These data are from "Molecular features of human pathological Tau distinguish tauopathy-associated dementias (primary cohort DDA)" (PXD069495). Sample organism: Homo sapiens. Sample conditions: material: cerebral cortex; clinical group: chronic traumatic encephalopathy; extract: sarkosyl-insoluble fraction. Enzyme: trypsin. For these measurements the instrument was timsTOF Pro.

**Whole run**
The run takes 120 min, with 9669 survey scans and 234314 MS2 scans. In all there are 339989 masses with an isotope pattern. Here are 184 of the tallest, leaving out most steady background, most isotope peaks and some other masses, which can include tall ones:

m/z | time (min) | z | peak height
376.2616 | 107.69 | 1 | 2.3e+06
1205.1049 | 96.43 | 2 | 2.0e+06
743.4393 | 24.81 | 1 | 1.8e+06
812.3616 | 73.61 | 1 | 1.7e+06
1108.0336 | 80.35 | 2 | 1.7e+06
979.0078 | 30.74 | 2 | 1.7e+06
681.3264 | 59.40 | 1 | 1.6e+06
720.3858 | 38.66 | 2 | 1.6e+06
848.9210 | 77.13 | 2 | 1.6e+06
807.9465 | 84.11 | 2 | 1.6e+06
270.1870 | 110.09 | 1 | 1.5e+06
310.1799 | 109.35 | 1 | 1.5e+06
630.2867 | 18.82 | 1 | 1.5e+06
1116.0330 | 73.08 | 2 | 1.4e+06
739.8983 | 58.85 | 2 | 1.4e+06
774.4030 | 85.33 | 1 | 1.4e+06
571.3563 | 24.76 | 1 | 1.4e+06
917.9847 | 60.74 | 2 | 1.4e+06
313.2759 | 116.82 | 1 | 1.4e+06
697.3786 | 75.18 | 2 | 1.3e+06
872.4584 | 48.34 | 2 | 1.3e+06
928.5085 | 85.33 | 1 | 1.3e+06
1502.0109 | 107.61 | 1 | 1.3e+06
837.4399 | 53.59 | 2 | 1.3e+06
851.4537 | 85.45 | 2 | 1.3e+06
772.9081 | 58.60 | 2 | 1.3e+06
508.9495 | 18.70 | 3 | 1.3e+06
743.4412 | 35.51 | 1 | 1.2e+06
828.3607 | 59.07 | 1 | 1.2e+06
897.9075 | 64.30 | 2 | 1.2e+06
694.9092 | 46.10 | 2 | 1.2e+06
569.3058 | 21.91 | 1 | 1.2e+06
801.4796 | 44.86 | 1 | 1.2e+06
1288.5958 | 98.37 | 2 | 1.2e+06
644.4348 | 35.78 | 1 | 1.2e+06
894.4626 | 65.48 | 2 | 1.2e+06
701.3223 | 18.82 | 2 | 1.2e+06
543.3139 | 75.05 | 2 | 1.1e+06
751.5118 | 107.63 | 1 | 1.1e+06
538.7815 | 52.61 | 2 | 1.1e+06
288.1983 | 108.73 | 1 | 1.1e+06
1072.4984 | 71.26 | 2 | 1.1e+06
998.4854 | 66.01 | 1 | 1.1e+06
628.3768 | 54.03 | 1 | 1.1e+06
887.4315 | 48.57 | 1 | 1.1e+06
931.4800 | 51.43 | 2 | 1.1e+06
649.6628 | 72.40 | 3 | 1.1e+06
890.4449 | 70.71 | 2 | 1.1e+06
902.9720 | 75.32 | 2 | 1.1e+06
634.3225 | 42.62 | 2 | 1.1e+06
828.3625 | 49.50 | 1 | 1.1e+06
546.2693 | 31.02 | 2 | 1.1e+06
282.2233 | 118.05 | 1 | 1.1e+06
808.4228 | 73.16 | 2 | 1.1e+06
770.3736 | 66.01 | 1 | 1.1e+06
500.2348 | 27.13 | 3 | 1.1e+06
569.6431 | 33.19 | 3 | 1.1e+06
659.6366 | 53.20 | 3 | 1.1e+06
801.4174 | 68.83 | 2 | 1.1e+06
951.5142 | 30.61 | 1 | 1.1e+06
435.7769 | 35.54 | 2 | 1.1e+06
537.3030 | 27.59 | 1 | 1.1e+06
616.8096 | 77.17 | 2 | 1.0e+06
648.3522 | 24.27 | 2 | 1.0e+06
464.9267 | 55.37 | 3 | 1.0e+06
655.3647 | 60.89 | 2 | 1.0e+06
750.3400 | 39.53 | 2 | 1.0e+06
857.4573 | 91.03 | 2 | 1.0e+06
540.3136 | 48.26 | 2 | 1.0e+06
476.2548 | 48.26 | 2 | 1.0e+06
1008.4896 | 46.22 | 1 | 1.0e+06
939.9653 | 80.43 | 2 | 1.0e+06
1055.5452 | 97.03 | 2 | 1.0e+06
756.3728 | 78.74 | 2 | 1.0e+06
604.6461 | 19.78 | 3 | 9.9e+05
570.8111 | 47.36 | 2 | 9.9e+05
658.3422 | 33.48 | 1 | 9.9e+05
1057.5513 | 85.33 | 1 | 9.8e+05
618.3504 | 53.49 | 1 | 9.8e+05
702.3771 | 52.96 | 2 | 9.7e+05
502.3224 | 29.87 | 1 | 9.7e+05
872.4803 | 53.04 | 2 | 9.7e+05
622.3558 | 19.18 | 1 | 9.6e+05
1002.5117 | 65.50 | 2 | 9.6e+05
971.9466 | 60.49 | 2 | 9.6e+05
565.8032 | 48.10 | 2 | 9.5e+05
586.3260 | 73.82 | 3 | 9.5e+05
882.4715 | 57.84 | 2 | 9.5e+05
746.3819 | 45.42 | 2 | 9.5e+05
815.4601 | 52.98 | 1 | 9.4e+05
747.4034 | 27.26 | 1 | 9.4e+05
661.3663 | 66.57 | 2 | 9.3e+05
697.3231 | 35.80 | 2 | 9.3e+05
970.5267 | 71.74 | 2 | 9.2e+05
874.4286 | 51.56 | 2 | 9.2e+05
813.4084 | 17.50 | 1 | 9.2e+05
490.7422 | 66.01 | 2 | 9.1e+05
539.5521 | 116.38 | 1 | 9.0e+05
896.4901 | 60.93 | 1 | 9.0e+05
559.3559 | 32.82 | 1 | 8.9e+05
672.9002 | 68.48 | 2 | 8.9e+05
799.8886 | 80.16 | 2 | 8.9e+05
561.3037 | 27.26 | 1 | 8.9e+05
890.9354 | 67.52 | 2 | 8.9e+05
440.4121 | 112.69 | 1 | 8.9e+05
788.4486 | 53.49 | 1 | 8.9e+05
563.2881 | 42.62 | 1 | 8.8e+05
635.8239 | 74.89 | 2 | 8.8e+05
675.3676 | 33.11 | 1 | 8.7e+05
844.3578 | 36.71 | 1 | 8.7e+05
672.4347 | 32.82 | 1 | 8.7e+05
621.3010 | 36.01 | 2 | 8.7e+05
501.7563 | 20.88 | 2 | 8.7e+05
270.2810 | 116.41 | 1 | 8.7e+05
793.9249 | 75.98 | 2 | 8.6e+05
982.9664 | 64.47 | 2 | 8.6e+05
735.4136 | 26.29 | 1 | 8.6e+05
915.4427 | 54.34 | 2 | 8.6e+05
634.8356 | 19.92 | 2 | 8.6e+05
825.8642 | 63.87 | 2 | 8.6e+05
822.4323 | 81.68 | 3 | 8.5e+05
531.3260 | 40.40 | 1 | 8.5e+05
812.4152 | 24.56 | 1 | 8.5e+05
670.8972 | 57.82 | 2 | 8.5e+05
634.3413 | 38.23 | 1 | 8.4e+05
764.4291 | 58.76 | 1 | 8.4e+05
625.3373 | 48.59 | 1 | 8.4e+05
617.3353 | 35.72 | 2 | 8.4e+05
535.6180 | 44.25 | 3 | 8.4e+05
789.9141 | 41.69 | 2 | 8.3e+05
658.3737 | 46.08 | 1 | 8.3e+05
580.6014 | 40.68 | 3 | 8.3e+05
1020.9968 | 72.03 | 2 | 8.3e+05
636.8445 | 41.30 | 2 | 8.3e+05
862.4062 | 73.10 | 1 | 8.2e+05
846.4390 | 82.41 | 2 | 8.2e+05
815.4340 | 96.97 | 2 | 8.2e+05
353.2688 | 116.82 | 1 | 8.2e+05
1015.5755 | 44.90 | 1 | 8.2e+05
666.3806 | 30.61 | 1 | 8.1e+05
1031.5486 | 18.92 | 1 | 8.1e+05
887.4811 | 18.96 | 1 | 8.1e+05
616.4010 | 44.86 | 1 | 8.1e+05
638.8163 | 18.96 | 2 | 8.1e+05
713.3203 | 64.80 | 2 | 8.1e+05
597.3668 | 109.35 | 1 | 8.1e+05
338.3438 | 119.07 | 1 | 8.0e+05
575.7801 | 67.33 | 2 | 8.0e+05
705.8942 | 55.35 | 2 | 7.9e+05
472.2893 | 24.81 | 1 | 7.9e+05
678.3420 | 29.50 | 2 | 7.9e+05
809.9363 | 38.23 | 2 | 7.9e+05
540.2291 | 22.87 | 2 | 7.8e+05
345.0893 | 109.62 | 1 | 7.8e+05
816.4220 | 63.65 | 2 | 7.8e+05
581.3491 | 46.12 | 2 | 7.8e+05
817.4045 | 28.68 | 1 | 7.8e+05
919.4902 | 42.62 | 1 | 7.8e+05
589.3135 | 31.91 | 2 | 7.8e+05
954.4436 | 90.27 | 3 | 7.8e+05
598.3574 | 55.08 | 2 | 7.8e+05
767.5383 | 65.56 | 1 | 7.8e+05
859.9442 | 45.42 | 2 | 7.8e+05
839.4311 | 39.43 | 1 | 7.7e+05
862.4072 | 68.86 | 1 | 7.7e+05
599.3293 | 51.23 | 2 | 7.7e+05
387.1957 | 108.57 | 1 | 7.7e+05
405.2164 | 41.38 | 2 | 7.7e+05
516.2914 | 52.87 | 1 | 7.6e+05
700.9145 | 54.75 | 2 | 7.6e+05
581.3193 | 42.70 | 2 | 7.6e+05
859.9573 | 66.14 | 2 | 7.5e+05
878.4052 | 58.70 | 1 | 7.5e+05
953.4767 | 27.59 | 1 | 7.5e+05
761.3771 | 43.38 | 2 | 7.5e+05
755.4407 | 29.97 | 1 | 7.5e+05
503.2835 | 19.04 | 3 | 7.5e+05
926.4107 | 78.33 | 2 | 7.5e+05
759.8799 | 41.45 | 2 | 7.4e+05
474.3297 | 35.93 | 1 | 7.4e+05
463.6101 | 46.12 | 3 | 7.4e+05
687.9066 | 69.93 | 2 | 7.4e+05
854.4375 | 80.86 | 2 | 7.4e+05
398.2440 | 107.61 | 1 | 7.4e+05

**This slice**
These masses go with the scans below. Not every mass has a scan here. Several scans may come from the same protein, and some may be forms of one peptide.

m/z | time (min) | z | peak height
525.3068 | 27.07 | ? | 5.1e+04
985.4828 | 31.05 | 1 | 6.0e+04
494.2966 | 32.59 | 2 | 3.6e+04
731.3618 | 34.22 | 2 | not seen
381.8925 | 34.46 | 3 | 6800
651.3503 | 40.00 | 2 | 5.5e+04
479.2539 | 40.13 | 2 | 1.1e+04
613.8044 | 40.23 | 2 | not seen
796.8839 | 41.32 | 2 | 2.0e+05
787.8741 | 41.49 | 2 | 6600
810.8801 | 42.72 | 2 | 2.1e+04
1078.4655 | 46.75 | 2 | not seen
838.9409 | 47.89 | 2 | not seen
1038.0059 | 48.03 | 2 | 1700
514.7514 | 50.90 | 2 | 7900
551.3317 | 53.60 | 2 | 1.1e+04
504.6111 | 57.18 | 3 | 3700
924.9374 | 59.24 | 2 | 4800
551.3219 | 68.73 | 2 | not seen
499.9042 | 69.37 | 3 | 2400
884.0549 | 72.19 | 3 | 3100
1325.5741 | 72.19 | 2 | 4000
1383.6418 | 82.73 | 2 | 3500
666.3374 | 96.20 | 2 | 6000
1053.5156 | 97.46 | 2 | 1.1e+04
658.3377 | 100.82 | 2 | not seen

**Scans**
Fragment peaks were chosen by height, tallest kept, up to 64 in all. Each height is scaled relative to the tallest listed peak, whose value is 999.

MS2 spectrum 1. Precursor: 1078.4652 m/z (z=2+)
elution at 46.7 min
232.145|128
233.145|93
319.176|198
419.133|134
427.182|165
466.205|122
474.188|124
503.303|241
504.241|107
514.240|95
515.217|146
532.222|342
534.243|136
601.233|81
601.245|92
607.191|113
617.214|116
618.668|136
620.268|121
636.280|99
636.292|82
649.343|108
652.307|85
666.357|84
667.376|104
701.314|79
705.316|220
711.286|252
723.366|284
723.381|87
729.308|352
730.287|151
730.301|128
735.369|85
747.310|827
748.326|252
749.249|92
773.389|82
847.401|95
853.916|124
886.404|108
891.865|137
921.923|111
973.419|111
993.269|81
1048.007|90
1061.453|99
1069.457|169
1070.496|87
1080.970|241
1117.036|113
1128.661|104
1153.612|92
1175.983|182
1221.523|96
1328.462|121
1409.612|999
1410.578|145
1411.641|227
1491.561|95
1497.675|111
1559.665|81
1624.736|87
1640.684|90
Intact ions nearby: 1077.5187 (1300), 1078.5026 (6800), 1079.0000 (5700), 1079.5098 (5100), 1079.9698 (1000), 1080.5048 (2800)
Plausible peptides:
* SESDLSQPESDEEGYALSGR [90%]
Fragment ions: {"232.145": "y2", "319.176": "y3", "419.133": "b4", "503.303": "y5", "532.222": "b5", "601.245": "b6-H2O", "666.357": "y6", "705.316": "y13^2", "723.381": "y7", "729.308": "b7-H2O", "730.287": "b7-NH3", "747.310": "b7", "973.419": "b9", "1069.457": "p-H2O^2", "1409.612": "y13", "1624.736": "y15"}

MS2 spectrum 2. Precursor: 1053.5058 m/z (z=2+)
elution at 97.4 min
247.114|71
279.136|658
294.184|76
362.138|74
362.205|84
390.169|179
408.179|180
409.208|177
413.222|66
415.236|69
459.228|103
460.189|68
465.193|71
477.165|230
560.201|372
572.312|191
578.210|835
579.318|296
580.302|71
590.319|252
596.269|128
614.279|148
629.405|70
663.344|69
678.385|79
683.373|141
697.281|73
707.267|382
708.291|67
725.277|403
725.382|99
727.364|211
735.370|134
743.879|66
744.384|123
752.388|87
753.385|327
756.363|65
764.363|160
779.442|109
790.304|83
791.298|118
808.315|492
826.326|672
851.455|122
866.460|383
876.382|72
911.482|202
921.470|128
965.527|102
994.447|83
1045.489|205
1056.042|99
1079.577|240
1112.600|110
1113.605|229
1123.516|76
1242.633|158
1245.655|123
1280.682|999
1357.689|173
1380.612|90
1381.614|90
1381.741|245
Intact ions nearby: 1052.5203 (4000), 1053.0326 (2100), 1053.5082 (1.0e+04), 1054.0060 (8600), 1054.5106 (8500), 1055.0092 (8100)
Plausible peptides:
* (+26.02)-YADDSFTPAFVSTVGIDFK [90%]
Fragment ions: {"294.184": "y2", "409.208": "y3", "415.236": "int(PAFV)", "560.201": "b5-H2O", "578.210": "b5", "579.318": "y5", "678.385": "y6", "697.281": "a6", "707.267": "b6-H2O", "725.277": "b6", "779.442": "y7", "808.315": "b7-H2O", "826.326": "b7", "866.460": "y8", "965.527": "y9", "1112.600": "y10", "1280.682": "y12", "1381.741": "y13"}

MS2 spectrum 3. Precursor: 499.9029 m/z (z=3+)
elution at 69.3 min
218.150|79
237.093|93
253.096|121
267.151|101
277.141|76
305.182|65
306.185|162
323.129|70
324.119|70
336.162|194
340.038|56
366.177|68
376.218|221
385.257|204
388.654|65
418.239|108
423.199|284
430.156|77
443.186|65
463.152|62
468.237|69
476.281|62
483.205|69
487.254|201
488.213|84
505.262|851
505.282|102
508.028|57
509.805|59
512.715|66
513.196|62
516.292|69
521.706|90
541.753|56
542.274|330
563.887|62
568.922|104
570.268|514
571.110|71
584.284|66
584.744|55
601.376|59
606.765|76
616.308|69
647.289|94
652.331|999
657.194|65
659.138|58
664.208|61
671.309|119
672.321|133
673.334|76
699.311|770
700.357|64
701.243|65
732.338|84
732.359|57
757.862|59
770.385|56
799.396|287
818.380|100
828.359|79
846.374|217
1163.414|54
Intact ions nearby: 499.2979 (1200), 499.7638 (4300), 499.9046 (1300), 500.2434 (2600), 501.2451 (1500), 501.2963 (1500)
Plausible peptides:
* DHLGFEFFEASAK [99%]
Fragment ions: {"218.150": "y2", "253.096": "b2", "305.182": "y3", "366.177": "b3", "376.218": "y4", "423.199": "b4", "487.254": "y5-H2O", "505.262": "y5", "542.274": "a5", "570.268": "b5", "652.331": "y6", "699.311": "b6", "799.396": "y7", "818.380": "a7", "828.359": "b7-H2O", "846.374": "b7"}

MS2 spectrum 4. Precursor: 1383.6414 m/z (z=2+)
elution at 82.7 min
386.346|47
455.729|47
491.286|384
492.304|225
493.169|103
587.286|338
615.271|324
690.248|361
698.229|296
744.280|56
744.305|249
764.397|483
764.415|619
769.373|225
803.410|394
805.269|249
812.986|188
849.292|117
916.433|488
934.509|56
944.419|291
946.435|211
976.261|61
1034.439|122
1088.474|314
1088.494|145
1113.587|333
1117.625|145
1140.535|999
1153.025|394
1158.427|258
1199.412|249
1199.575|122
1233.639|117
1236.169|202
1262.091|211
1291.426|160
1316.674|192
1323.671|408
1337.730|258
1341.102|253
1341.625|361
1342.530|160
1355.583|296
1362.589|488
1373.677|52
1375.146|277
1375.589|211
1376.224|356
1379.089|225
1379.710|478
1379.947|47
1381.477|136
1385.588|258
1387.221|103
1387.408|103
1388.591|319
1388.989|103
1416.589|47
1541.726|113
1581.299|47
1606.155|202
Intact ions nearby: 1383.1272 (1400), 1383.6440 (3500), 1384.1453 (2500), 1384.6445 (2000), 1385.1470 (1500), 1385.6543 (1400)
Plausible peptides:
* LEGDAEESLGSPSDPSFSPVSWSISGK as its M+1 isotope [80%]
Fragment ions: {"491.286": "y5", "615.271": "b6", "744.305": "b7", "764.397": "y7", "916.433": "a9", "944.419": "b9", "1088.474": "b11", "1140.535": "y22^2", "1262.091": "y25^2"}

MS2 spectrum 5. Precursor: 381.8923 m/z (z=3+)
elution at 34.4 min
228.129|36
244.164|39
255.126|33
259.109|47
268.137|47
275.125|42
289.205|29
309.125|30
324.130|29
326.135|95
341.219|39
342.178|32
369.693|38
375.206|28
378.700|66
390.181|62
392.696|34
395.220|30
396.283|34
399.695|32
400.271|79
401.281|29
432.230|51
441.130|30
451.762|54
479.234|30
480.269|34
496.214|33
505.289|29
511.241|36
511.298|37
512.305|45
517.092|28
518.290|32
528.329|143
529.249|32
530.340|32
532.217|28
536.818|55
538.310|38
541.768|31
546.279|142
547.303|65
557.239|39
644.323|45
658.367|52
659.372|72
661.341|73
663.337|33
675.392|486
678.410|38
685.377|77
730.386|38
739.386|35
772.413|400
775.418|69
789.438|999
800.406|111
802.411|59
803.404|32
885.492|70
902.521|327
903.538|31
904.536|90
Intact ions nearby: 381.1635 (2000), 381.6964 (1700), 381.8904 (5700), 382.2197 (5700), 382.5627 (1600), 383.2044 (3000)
Plausible peptides:
* AGIINFQRPK [99%]
Fragment ions: {"244.164": "y2", "341.219": "int(IIN)", "375.206": "int(INF)", "390.181": "int(NFQ)", "395.220": "y6^2", "400.271": "y3", "451.762": "y7^2", "511.298": "y4-NH3", "528.329": "y4", "536.818": "y9^2", "546.279": "int(NFQR)", "658.367": "y5-NH3", "675.392": "y5", "772.413": "y6-NH3", "789.438": "y6", "885.492": "y7-NH3", "902.521": "y7"}

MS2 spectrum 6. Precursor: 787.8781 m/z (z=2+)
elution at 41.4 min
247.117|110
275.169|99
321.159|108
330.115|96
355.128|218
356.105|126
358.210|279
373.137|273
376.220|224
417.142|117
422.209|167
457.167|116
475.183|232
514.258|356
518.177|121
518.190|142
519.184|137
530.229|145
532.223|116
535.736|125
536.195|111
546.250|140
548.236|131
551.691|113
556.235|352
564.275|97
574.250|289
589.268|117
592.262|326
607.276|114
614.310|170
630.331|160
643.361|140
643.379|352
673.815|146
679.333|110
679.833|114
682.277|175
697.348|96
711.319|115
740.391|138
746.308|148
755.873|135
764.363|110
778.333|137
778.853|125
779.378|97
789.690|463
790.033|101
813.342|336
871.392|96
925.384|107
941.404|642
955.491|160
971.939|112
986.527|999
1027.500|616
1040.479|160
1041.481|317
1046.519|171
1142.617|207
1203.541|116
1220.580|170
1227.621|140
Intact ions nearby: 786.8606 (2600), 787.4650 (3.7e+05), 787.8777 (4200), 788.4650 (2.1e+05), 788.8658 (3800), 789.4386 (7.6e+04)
Plausible peptides:
* MSESLDTAD(-18.01)PAVTGAK [35%]
Fragment ions: {"275.169": "y3", "330.115": "b3-H2O", "358.210": "y4-H2O", "376.220": "y4", "417.142": "b4-H2O", "514.258": "y11^2", "530.229": "b5-H2O", "548.236": "b5", "614.310": "y13^2", "643.379": "y7", "740.391": "y8", "746.308": "b7-H2O", "778.853": "p-H2O^2", "1027.500": "y11", "1227.621": "y13"}

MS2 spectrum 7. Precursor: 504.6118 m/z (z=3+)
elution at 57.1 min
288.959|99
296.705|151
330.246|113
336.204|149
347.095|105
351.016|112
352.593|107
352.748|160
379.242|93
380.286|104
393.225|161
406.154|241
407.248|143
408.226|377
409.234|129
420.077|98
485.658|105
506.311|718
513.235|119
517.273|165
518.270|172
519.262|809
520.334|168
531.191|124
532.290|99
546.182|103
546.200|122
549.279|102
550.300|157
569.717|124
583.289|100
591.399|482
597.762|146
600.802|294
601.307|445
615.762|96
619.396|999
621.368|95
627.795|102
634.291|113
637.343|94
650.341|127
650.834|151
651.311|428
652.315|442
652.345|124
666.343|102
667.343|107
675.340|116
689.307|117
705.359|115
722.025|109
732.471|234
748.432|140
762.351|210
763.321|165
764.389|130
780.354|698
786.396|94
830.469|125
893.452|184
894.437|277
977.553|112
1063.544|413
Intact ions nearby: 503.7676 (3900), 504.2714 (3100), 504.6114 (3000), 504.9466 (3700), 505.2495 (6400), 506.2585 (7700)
Plausible peptides:
* LVVHGLLEDQFGGK [99%]
Fragment ions: {"336.204": "int(VVH)", "393.225": "int(VVHG)", "408.226": "y4", "506.311": "b5", "519.262": "y5-NH3", "591.399": "a6", "600.802": "y11^2", "619.396": "b6", "634.291": "y6-NH3", "650.341": "y12^2", "651.311": "y6", "732.471": "b7", "762.351": "y7-H2O", "763.321": "y7-NH3", "780.354": "y7", "1063.544": "y10"}

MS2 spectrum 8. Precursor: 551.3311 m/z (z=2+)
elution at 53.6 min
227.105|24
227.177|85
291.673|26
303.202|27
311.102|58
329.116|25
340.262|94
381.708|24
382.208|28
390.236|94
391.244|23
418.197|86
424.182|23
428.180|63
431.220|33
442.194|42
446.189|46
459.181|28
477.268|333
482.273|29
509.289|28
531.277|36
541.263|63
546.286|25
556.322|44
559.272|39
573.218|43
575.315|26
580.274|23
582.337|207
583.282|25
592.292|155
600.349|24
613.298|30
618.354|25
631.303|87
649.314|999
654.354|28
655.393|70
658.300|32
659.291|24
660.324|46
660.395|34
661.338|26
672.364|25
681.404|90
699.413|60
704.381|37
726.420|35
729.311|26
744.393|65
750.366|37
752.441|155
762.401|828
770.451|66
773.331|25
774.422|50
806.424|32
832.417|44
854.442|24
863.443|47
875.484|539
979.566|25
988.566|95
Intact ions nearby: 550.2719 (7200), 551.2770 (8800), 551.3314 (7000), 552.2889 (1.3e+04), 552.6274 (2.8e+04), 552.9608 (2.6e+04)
Plausible peptides:
* LLIIGN(+0.98)SSVGK [35%]
* LLLIGN(+0.98)SSVGK [30%]
* ILIIGN(+0.98)SSVGK [30%]
Fragment ions for the first candidate: {"227.177": "b2", "303.202": "y3", "340.262": "b3", "381.708": "y8^2", "390.236": "y4", "477.268": "y5", "592.292": "y6", "631.303": "y7-H2O", "649.314": "y7", "744.393": "y8-H2O", "762.401": "y8", "875.484": "y9", "988.566": "y10"}

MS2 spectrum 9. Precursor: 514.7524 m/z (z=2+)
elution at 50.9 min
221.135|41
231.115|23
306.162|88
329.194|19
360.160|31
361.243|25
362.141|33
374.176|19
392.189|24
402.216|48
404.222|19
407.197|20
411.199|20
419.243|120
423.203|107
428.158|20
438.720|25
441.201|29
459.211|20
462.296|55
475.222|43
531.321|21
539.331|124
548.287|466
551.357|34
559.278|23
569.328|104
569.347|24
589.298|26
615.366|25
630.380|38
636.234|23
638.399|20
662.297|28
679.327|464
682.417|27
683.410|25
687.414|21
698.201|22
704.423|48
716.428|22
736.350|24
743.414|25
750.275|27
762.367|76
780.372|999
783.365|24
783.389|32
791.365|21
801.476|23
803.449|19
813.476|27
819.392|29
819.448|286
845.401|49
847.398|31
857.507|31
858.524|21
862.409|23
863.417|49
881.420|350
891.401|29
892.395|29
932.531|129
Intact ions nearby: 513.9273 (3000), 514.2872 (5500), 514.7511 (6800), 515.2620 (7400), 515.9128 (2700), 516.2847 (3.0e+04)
Plausible peptides:
* FTTMELMR [99%]
Fragment ions: {"231.115": "b2-H2O", "306.162": "y2", "362.141": "int(TME)", "374.176": "int(MEL)", "402.216": "y3-NH3", "419.243": "y3", "475.222": "int(TMEL)", "548.287": "y4", "662.297": "y5-NH3", "679.327": "y5", "762.367": "y6-H2O", "780.372": "y6", "863.417": "y7-H2O", "881.420": "y7"}

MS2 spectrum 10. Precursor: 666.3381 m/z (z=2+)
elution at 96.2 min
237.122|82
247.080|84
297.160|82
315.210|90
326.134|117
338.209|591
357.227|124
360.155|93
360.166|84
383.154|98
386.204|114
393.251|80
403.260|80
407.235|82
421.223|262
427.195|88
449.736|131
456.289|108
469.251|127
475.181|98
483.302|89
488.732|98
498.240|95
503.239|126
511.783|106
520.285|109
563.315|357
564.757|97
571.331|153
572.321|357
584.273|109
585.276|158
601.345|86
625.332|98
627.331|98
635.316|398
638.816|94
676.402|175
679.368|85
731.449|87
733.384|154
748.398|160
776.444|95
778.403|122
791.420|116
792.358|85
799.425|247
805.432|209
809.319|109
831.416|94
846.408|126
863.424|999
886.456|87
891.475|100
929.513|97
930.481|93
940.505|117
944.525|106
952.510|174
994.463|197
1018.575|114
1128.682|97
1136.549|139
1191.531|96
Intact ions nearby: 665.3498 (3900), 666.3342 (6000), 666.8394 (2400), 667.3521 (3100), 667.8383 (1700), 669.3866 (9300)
Plausible peptides:
* (-17.03)-QLLMDLDVVM(+15.99)R [99%]
Fragment ions: {"338.209": "b3", "360.155": "int(LMD)", "421.223": "y3", "456.289": "y4-CH4SO", "469.251": "b4", "475.181": "int(MDLD)", "488.732": "y8-H2O^2", "520.285": "y4", "584.273": "b5", "635.316": "y5", "748.398": "y6", "799.425": "y7-CH4SO", "846.408": "y7-NH3", "863.424": "y7", "994.463": "y8"}

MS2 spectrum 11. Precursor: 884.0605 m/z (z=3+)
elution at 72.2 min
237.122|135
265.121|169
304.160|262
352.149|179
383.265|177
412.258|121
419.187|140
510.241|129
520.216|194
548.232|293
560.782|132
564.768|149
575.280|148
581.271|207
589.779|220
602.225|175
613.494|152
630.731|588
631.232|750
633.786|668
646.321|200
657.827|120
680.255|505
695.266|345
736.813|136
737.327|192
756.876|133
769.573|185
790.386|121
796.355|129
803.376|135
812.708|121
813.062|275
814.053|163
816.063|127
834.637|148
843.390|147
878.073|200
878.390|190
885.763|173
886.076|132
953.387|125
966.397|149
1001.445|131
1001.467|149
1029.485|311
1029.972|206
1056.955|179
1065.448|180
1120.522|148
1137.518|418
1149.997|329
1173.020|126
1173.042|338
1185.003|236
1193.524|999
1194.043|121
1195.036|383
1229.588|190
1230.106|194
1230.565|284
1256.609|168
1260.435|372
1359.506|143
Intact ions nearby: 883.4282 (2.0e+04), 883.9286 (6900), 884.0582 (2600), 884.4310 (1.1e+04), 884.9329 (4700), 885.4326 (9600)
Plausible peptides:
* TYSWDNAQVILVGNKC(+47.98)DM(+15.99)EDER [45%]
* TYSWDNAQVLLVGNKC(+47.98)DM(+15.99)EDER [45%]
Fragment ions for the first candidate: {"237.122": "a2", "265.121": "b2", "304.160": "y2", "352.149": "b3", "383.265": "int(ILVG)", "412.258": "int(AQVI)", "419.187": "y3", "520.216": "b4-H2O", "548.232": "y4", "602.225": "y9^2", "630.731": "y10^2", "631.232": "y10^2 13C", "680.255": "y11^2", "695.266": "y5", "736.813": "y12^2", "878.390": "p-NH3^3", "966.397": "b8", "1056.955": "y18^2", "1065.448": "b9", "1149.997": "y19^2", "1185.003": "y20-NH3^2", "1193.524": "y20^2", "1260.435": "y10", "1359.506": "y11"}

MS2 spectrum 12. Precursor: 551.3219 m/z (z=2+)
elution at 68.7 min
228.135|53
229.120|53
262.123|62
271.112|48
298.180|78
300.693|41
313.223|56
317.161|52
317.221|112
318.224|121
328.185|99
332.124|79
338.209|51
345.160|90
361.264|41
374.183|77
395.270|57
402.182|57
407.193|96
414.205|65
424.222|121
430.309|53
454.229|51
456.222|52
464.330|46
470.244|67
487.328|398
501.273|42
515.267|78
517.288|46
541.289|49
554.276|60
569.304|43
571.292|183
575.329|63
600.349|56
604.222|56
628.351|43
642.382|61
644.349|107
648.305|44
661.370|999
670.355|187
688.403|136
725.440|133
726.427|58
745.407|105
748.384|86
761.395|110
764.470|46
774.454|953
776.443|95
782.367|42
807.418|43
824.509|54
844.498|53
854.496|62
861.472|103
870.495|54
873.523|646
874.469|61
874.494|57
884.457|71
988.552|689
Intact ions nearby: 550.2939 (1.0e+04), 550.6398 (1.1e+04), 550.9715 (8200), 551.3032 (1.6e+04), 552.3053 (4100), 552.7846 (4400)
Plausible peptides:
* IDVLC(+71.04)GIGIK [99%]
Fragment ions: {"228.135": "int(GIG)", "229.120": "b2", "317.221": "y3", "328.185": "b3", "345.160": "int(LC(+71.04)G)", "402.182": "int(C(+71.04)GIG)", "430.309": "y4", "487.328": "y5", "644.349": "y6-NH3", "661.370": "y6", "774.454": "y7", "873.523": "y8", "988.552": "y9"}

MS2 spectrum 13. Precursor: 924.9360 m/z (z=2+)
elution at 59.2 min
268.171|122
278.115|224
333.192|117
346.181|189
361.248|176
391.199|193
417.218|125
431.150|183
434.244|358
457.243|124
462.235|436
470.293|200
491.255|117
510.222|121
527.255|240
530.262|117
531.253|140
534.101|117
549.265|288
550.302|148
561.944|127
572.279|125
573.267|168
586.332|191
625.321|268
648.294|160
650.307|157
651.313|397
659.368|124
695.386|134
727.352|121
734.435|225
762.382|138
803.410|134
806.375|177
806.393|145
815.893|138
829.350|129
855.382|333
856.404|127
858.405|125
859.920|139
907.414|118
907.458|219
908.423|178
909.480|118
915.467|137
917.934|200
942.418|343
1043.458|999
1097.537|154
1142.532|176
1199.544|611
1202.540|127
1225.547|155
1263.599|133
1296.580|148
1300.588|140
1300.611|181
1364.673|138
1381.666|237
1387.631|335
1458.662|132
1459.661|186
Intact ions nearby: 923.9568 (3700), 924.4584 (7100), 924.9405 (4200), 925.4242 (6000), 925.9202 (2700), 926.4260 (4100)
Plausible peptides:
* GYGLASTGVTSGC(+71.04)YQWK [99%]
Fragment ions: {"278.115": "b3", "333.192": "y2", "391.199": "b4", "462.235": "b5", "531.253": "b6-H2O", "549.265": "b6", "650.307": "b7", "806.375": "y15-NH3^2", "806.393": "b9", "855.382": "y6", "907.458": "b10", "942.418": "y7", "1043.458": "y8", "1142.532": "y9", "1199.544": "y10", "1225.547": "b13", "1300.588": "y11", "1387.631": "y12", "1458.662": "y13", "1459.661": "y13 13C"}

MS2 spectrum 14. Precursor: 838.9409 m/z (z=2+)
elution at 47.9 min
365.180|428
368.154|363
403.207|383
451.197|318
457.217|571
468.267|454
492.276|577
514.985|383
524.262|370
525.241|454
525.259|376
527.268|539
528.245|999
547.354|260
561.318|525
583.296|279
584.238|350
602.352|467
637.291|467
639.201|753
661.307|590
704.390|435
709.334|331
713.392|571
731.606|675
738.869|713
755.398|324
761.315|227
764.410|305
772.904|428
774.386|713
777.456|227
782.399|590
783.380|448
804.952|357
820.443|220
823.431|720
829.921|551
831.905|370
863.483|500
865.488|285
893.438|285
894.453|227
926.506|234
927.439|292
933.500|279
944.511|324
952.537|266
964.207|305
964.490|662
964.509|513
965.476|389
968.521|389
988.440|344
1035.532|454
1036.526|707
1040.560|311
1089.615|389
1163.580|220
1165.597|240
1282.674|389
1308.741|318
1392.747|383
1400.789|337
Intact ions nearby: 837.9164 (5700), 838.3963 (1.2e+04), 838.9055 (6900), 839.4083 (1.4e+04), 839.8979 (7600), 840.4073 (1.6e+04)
Plausible peptides:
* ITLGEQAAALANPHDR [90%]
Fragment ions: {"524.262": "y4", "709.334": "y6", "713.392": "b7", "782.399": "y15^2", "829.921": "p-H2O^2", "964.490": "y9", "1035.532": "y10", "1163.580": "y11"}

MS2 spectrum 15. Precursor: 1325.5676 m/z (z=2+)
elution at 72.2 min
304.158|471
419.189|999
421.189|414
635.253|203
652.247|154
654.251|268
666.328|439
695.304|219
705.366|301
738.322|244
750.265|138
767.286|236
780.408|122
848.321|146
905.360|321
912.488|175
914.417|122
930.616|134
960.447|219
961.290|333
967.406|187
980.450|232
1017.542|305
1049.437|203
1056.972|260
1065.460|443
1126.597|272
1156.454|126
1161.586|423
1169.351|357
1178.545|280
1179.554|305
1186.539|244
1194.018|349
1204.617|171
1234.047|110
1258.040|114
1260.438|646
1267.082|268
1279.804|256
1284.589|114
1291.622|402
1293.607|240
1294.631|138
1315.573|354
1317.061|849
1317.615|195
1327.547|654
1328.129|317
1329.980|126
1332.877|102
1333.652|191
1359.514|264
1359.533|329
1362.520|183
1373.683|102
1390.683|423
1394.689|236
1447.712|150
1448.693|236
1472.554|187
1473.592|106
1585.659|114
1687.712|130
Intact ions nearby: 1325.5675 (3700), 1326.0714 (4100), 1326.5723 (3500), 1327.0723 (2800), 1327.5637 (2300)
Plausible peptides:
* TYSWDNAQVILVGNKC(+47.98)DM(+15.99)EDER [20%]
* TYSWDNAQVLLVGNKC(+47.98)DM(+15.99)EDER [20%]
Fragment ions for the first candidate: {"304.158": "y2", "419.189": "y3", "635.253": "b5-H2O", "750.265": "b6-NH3", "767.286": "b6", "961.290": "y7", "1056.972": "y18^2", "1065.460": "b9", "1178.545": "b10", "1179.554": "b10 13C", "1260.438": "y10", "1291.622": "b11", "1317.061": "p-NH3^2", "1359.514": "y11", "1373.683": "b12-NH3", "1390.683": "b12", "1447.712": "b13", "1585.659": "y13"}

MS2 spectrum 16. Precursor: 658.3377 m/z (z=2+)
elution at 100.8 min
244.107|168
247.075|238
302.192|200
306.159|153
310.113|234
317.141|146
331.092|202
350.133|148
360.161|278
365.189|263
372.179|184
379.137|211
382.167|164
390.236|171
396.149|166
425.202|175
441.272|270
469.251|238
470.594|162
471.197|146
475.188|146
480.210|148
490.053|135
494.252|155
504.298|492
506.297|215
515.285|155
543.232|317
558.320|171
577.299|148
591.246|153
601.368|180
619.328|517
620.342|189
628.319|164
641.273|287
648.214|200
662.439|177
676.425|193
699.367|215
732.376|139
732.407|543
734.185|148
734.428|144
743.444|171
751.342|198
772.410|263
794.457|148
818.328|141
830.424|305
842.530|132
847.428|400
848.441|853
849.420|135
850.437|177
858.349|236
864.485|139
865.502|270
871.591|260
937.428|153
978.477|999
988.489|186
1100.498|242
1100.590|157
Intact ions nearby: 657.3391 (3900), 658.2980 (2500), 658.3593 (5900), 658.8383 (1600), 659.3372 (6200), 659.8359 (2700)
Relative to scan 10, this peptide measures about 16.00 Da lighter. Recurring here: scan 10's b4. Moved by the same mass: that scan's y5 to 619.328, y6 to 732.407, y7 to 847.428, y8 to 978.477.
Plausible peptides:
* (-17.03)-QLLMDLDVVMR [99%]
Fragment ions: {"306.159": "y2", "360.161": "int(LMD)", "469.251": "b4", "475.188": "int(MDLD)", "504.298": "y4", "619.328": "y5", "732.407": "y6", "830.424": "y7-NH3", "847.428": "y7", "978.477": "y8"}

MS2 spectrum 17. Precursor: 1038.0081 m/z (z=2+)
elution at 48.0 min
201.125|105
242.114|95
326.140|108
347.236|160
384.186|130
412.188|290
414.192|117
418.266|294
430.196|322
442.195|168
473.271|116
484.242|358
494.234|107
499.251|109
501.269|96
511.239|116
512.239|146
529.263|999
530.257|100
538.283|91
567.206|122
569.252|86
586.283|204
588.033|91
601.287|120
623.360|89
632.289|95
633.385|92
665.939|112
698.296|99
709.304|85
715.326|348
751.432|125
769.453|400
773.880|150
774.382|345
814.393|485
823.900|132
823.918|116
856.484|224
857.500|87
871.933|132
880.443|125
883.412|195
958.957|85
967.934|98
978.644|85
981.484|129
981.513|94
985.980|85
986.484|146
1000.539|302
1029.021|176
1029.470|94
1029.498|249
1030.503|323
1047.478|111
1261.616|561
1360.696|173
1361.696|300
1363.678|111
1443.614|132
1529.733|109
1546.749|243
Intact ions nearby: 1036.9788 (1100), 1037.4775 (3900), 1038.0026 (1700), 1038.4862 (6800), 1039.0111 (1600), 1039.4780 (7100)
Plausible peptides:
* DISNVGEVSC(+71.04)GSSHTIALSK [99%]
Fragment ions: {"201.125": "a2", "412.188": "b4-H2O", "418.266": "y4", "430.196": "b4", "501.269": "a5", "512.239": "b5-NH3", "529.263": "b5", "569.252": "b6-NH3", "586.283": "b6", "698.296": "b7-NH3", "715.326": "b7", "751.432": "y7-H2O", "769.453": "y7", "773.880": "y15^2", "814.393": "b8", "856.484": "y8", "871.933": "y17-NH3^2", "880.443": "y17^2", "883.412": "b9-H2O", "1000.539": "y10", "1029.498": "p-NH3^2", "1261.616": "y12", "1360.696": "y13", "1443.614": "b14", "1529.733": "y15-NH3", "1546.749": "y15"}

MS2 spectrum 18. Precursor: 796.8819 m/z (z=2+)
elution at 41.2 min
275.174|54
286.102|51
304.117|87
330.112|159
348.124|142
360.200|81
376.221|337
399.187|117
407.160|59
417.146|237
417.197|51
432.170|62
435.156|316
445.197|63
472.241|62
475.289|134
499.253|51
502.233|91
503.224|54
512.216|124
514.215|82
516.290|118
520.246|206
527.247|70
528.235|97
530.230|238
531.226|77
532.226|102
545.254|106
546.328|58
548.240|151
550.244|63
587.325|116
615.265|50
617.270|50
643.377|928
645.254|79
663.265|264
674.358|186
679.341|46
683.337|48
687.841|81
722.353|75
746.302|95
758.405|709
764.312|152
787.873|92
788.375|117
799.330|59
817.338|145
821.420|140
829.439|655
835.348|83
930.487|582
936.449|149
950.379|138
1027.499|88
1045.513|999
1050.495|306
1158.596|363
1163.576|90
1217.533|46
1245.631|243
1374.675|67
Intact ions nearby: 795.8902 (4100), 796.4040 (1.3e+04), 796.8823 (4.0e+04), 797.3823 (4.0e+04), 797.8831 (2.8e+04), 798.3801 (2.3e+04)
Plausible peptides:
* MSESLDTADPAVTGAK [99%]
Fragment ions: {"275.174": "y3", "286.102": "int(SES-H2O)", "304.117": "int(SES)", "330.112": "b3-H2O", "348.124": "b3", "376.221": "y4", "407.160": "a4", "417.146": "b4-H2O", "417.197": "int(SESL)", "435.156": "b4", "475.289": "y5", "520.246": "a5", "530.230": "b5-H2O", "546.328": "y6", "548.240": "b5", "643.377": "y7", "645.254": "b6-H2O", "663.265": "b6", "687.841": "y14^2", "722.353": "y15-H2O^2", "746.302": "b7-H2O", "758.405": "y8", "764.312": "b7", "787.873": "p-H2O^2", "788.375": "p-NH3^2", "817.338": "b8-H2O", "829.439": "y9", "835.348": "b8", "930.487": "y10", "950.379": "b9", "1027.499": "y11-H2O", "1045.513": "y11", "1158.596": "y12", "1217.533": "b12", "1245.631": "y13", "1374.675": "y14"}

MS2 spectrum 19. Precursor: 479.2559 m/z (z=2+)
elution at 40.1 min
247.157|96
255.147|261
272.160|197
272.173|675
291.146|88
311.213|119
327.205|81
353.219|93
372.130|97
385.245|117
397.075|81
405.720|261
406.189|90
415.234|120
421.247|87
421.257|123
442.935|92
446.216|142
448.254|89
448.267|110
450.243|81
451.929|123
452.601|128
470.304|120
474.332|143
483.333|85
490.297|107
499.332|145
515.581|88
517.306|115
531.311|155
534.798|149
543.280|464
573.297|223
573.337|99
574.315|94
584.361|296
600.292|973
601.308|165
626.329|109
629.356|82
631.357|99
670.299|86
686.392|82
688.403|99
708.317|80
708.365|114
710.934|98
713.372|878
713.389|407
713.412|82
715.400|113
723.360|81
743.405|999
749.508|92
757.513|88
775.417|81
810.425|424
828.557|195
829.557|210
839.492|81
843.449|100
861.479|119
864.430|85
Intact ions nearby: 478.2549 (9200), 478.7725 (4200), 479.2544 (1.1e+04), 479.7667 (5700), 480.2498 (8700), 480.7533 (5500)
Plausible peptides:
* FPLGPC(+71.04)PR [99%]
Fragment ions: {"255.147": "y2-NH3", "272.173": "y2", "405.720": "y7^2", "415.234": "b4", "446.216": "y3", "543.280": "y4", "600.292": "y5", "713.372": "y6", "810.425": "y7"}
Further peaks fit a co-eluting peptide: TIGISVDPR (2+, m/z 479.27): b3 272.160, b4 385.245, y5 573.297, y7 743.405

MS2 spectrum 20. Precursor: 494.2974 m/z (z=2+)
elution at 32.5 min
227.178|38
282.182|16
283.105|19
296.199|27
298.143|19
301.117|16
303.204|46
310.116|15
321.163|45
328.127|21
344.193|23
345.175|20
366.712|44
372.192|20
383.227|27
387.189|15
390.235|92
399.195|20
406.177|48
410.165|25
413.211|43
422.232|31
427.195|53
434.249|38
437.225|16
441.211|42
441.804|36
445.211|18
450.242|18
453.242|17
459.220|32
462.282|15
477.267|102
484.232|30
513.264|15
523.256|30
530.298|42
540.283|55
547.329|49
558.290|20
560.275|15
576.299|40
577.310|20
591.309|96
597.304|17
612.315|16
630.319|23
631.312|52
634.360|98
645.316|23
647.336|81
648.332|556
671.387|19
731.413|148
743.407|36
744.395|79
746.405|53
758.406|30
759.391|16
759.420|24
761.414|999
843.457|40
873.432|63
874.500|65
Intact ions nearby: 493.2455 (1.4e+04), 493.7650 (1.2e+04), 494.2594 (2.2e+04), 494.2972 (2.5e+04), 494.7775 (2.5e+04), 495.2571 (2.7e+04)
Plausible peptides:
* LIIGNSSVGK [50%]
* LLIGNSSVGK [50%]
Fragment ions for the first candidate: {"227.178": "b2", "303.204": "y3", "390.235": "y4", "477.267": "y5", "591.309": "y6", "630.319": "y7-H2O", "648.332": "y7", "743.407": "y8-H2O", "744.395": "y8-NH3", "761.414": "y8", "874.500": "y9"}

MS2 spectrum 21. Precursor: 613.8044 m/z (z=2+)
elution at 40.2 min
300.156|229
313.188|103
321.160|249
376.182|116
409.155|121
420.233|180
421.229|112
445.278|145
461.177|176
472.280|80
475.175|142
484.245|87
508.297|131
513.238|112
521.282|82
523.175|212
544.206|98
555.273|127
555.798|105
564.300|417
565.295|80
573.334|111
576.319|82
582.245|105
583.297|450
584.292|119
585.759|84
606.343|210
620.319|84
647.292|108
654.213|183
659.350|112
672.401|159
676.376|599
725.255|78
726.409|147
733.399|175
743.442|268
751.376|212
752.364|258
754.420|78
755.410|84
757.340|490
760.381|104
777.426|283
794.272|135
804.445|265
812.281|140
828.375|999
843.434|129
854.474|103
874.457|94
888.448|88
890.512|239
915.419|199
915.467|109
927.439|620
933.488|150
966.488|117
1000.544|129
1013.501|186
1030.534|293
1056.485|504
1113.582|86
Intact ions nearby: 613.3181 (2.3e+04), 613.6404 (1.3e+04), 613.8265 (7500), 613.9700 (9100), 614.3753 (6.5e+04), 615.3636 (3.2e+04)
Plausible peptides:
* AVEVAC(+71.04)YVC(+71.04)K [99%]
Fragment ions: {"300.156": "b3", "321.160": "y2", "409.155": "int(AC(+71.04)Y)", "420.233": "y3", "583.297": "y4", "757.340": "y5", "828.375": "y6", "927.439": "y7", "1056.485": "y8"}

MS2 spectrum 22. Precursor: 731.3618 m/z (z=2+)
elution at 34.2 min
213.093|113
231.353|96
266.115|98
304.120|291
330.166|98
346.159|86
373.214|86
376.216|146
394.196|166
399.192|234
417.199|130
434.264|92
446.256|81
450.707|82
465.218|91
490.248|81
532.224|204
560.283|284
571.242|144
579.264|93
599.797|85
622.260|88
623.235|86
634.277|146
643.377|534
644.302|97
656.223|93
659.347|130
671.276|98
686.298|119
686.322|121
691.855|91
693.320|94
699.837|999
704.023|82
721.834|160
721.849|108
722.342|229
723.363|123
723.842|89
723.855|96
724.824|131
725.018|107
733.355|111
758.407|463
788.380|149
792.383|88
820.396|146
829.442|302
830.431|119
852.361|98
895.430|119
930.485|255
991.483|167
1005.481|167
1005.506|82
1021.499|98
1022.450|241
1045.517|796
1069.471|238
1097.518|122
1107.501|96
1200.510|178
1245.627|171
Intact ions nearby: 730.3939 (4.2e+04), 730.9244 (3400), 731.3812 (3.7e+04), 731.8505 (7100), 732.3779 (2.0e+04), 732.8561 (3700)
Compared with scan 18, this peptide measures about 131.04 Da lighter. Shared peaks include that scan's y4, y7, y8, y9, y10, y11 and y13. Moved by the same mass: that scan's b4 to 304.120 (b3 here), b5 to 417.199 (b4 here), b6 to 532.224 (b5 here).
Plausible peptides:
* SESLDTADPAVTGAK [99%]
Fragment ions: {"304.120": "b3", "330.166": "int(ESL)", "376.216": "y4", "399.192": "b4-H2O", "417.199": "b4", "532.224": "b5", "643.377": "y7", "686.298": "b7-H2O", "722.342": "p-H2O^2", "758.407": "y8", "829.442": "y9", "930.485": "y10", "1045.517": "y11", "1245.627": "y13"}

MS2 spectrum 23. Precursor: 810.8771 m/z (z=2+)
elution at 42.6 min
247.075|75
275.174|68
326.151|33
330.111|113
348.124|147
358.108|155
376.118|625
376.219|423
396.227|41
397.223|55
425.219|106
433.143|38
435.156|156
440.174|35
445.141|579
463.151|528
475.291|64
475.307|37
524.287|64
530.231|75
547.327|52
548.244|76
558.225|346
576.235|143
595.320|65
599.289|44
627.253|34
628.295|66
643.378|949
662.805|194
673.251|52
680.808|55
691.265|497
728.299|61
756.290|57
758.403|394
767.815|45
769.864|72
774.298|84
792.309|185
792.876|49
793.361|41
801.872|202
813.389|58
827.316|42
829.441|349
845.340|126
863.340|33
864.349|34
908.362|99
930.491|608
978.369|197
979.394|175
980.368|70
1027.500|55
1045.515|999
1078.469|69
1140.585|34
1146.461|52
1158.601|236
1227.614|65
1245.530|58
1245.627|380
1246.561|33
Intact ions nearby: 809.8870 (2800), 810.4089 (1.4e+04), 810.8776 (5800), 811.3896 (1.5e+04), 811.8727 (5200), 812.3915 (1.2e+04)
Compared with scan 18, this peptide measures about 27.99 Da heavier. The peaks in common include that scan's y5, y7, y8, y9, y10, y11, y12 and y13. Shifted by that mass: scan 18's b3 to 376.118, b4 to 463.151, b5 to 576.235, b6 to 691.265, b7 to 792.309.
Plausible peptides:
* (+27.99)-MSESLDTADPAVTGAK [90%]
Fragment ions: {"247.075": "b2", "275.174": "y3", "348.124": "a3", "358.108": "b3-H2O", "376.118": "b3", "376.219": "y4", "435.156": "a4", "445.141": "b4-H2O", "463.151": "b4", "475.291": "y5", "558.225": "b5-H2O", "576.235": "b5", "643.378": "y7", "673.251": "b6-H2O", "691.265": "b6", "758.403": "y8", "774.298": "b7-H2O", "792.309": "b7", "801.872": "p-H2O^2", "829.441": "y9", "845.340": "b8-H2O", "863.340": "b8", "864.349": "b8 13C", "930.491": "y10", "978.369": "b9", "1027.500": "y11-H2O", "1045.515": "y11", "1140.585": "y12-H2O", "1146.461": "b11", "1158.601": "y12", "1227.614": "y13-H2O", "1245.530": "b12", "1245.627": "y13"}

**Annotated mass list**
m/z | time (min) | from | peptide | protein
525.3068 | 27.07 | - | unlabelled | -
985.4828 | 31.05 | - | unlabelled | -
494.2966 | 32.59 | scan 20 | LIIGNSSVGK (I or L uncertain) | RAB3A (or a close relative)
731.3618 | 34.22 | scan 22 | SESLDTADPAVTGAK | RAB3A
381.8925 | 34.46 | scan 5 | AGIINFQRPK | PSMD12
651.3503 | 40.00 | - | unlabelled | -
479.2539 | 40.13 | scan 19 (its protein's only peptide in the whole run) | FPLGPC(+71.04)PR | ACP2 (rests on one peptide)
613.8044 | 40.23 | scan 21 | AVEVAC(+71.04)YVC(+71.04)K | MAP2K4
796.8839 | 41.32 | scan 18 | MSESLDTADPAVTGAK | RAB3A
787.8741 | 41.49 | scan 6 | MSESLDTAD(-18.01)PAVTGAK (only a guess) | RAB3A, if the peptide is right
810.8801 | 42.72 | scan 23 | (+27.99)-MSESLDTADPAVTGAK | RAB3A
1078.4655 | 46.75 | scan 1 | SESDLSQPESDEEGYALSGR | HERC1
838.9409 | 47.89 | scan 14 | ITLGEQAAALANPHDR | HERC1
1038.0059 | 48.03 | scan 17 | DISNVGEVSC(+71.04)GSSHTIALSK | HERC1
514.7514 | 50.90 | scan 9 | FTTMELMR | PSMD12
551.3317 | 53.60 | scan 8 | LLIIGN(+0.98)SSVGK (I or L uncertain) | RAB3A (or a close relative)
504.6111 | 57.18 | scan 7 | LVVHGLLEDQFGGK | HERC1
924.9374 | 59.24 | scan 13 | GYGLASTGVTSGC(+71.04)YQWK | HERC1
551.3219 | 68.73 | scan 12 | IDVLC(+71.04)GIGIK | HERC1
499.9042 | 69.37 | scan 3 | DHLGFEFFEASAK | RAB3A
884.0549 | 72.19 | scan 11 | TYSWDNAQVILVGNKC(+47.98)DM(+15.99)EDER (I or L uncertain) | RAB3A (or a close relative)
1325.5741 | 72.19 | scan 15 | TYSWDNAQVILVGNKC(+47.98)DM(+15.99)EDER (only a guess) | RAB3A (or a close relative), if the peptide is right
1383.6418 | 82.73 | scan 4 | LEGDAEESLGSPSDPSFSPVSWSISGK as its M+1 isotope (uncertain) | HERC1, if the peptide is right
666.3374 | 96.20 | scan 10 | (-17.03)-QLLMDLDVVM(+15.99)R | MAP2K4
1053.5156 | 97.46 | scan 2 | (+26.02)-YADDSFTPAFVSTVGIDFK | RAB3A (or a close relative)
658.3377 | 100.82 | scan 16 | (-17.03)-QLLMDLDVVMR | MAP2K4

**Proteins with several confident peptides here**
- Scans 1, 7, 12, 13, 14 and 17: 6 peptides of Probable E3 ubiquitin-protein ligase HERC1 (HERC1, Q15751). These scans cover residues 559-578, 1512-1531, 2059-2075, 2599-2612, 3155-3170 and 4233-4242 of its 4861 residues. Scan 4 may belong here too.
- Scans 2, 3, 8, 11, 18, 20, 22 and 23: 7 peptides of Ras-related protein Rab-3A (RAB3A, P20336). These scans cover residues 25-35, 42-60, 122-143, 155-167 and 187-202 of its 220 residues. 4 of the peptides could also come from a close relative. Scans 6 and 15 may belong here too.
- Scans 5 and 9: 2 peptides of 26S proteasome non-ATPase regulatory subunit 12 (PSMD12, O00232). These scans cover residues 309-316 and 410-419 of its 456 residues.
- Scans 10, 16 and 21: 2 peptides of Dual specificity mitogen-activated protein kinase kinase 4 (MAP2K4, P45985). These scans cover residues 144-154 and 374-383 of its 399 residues.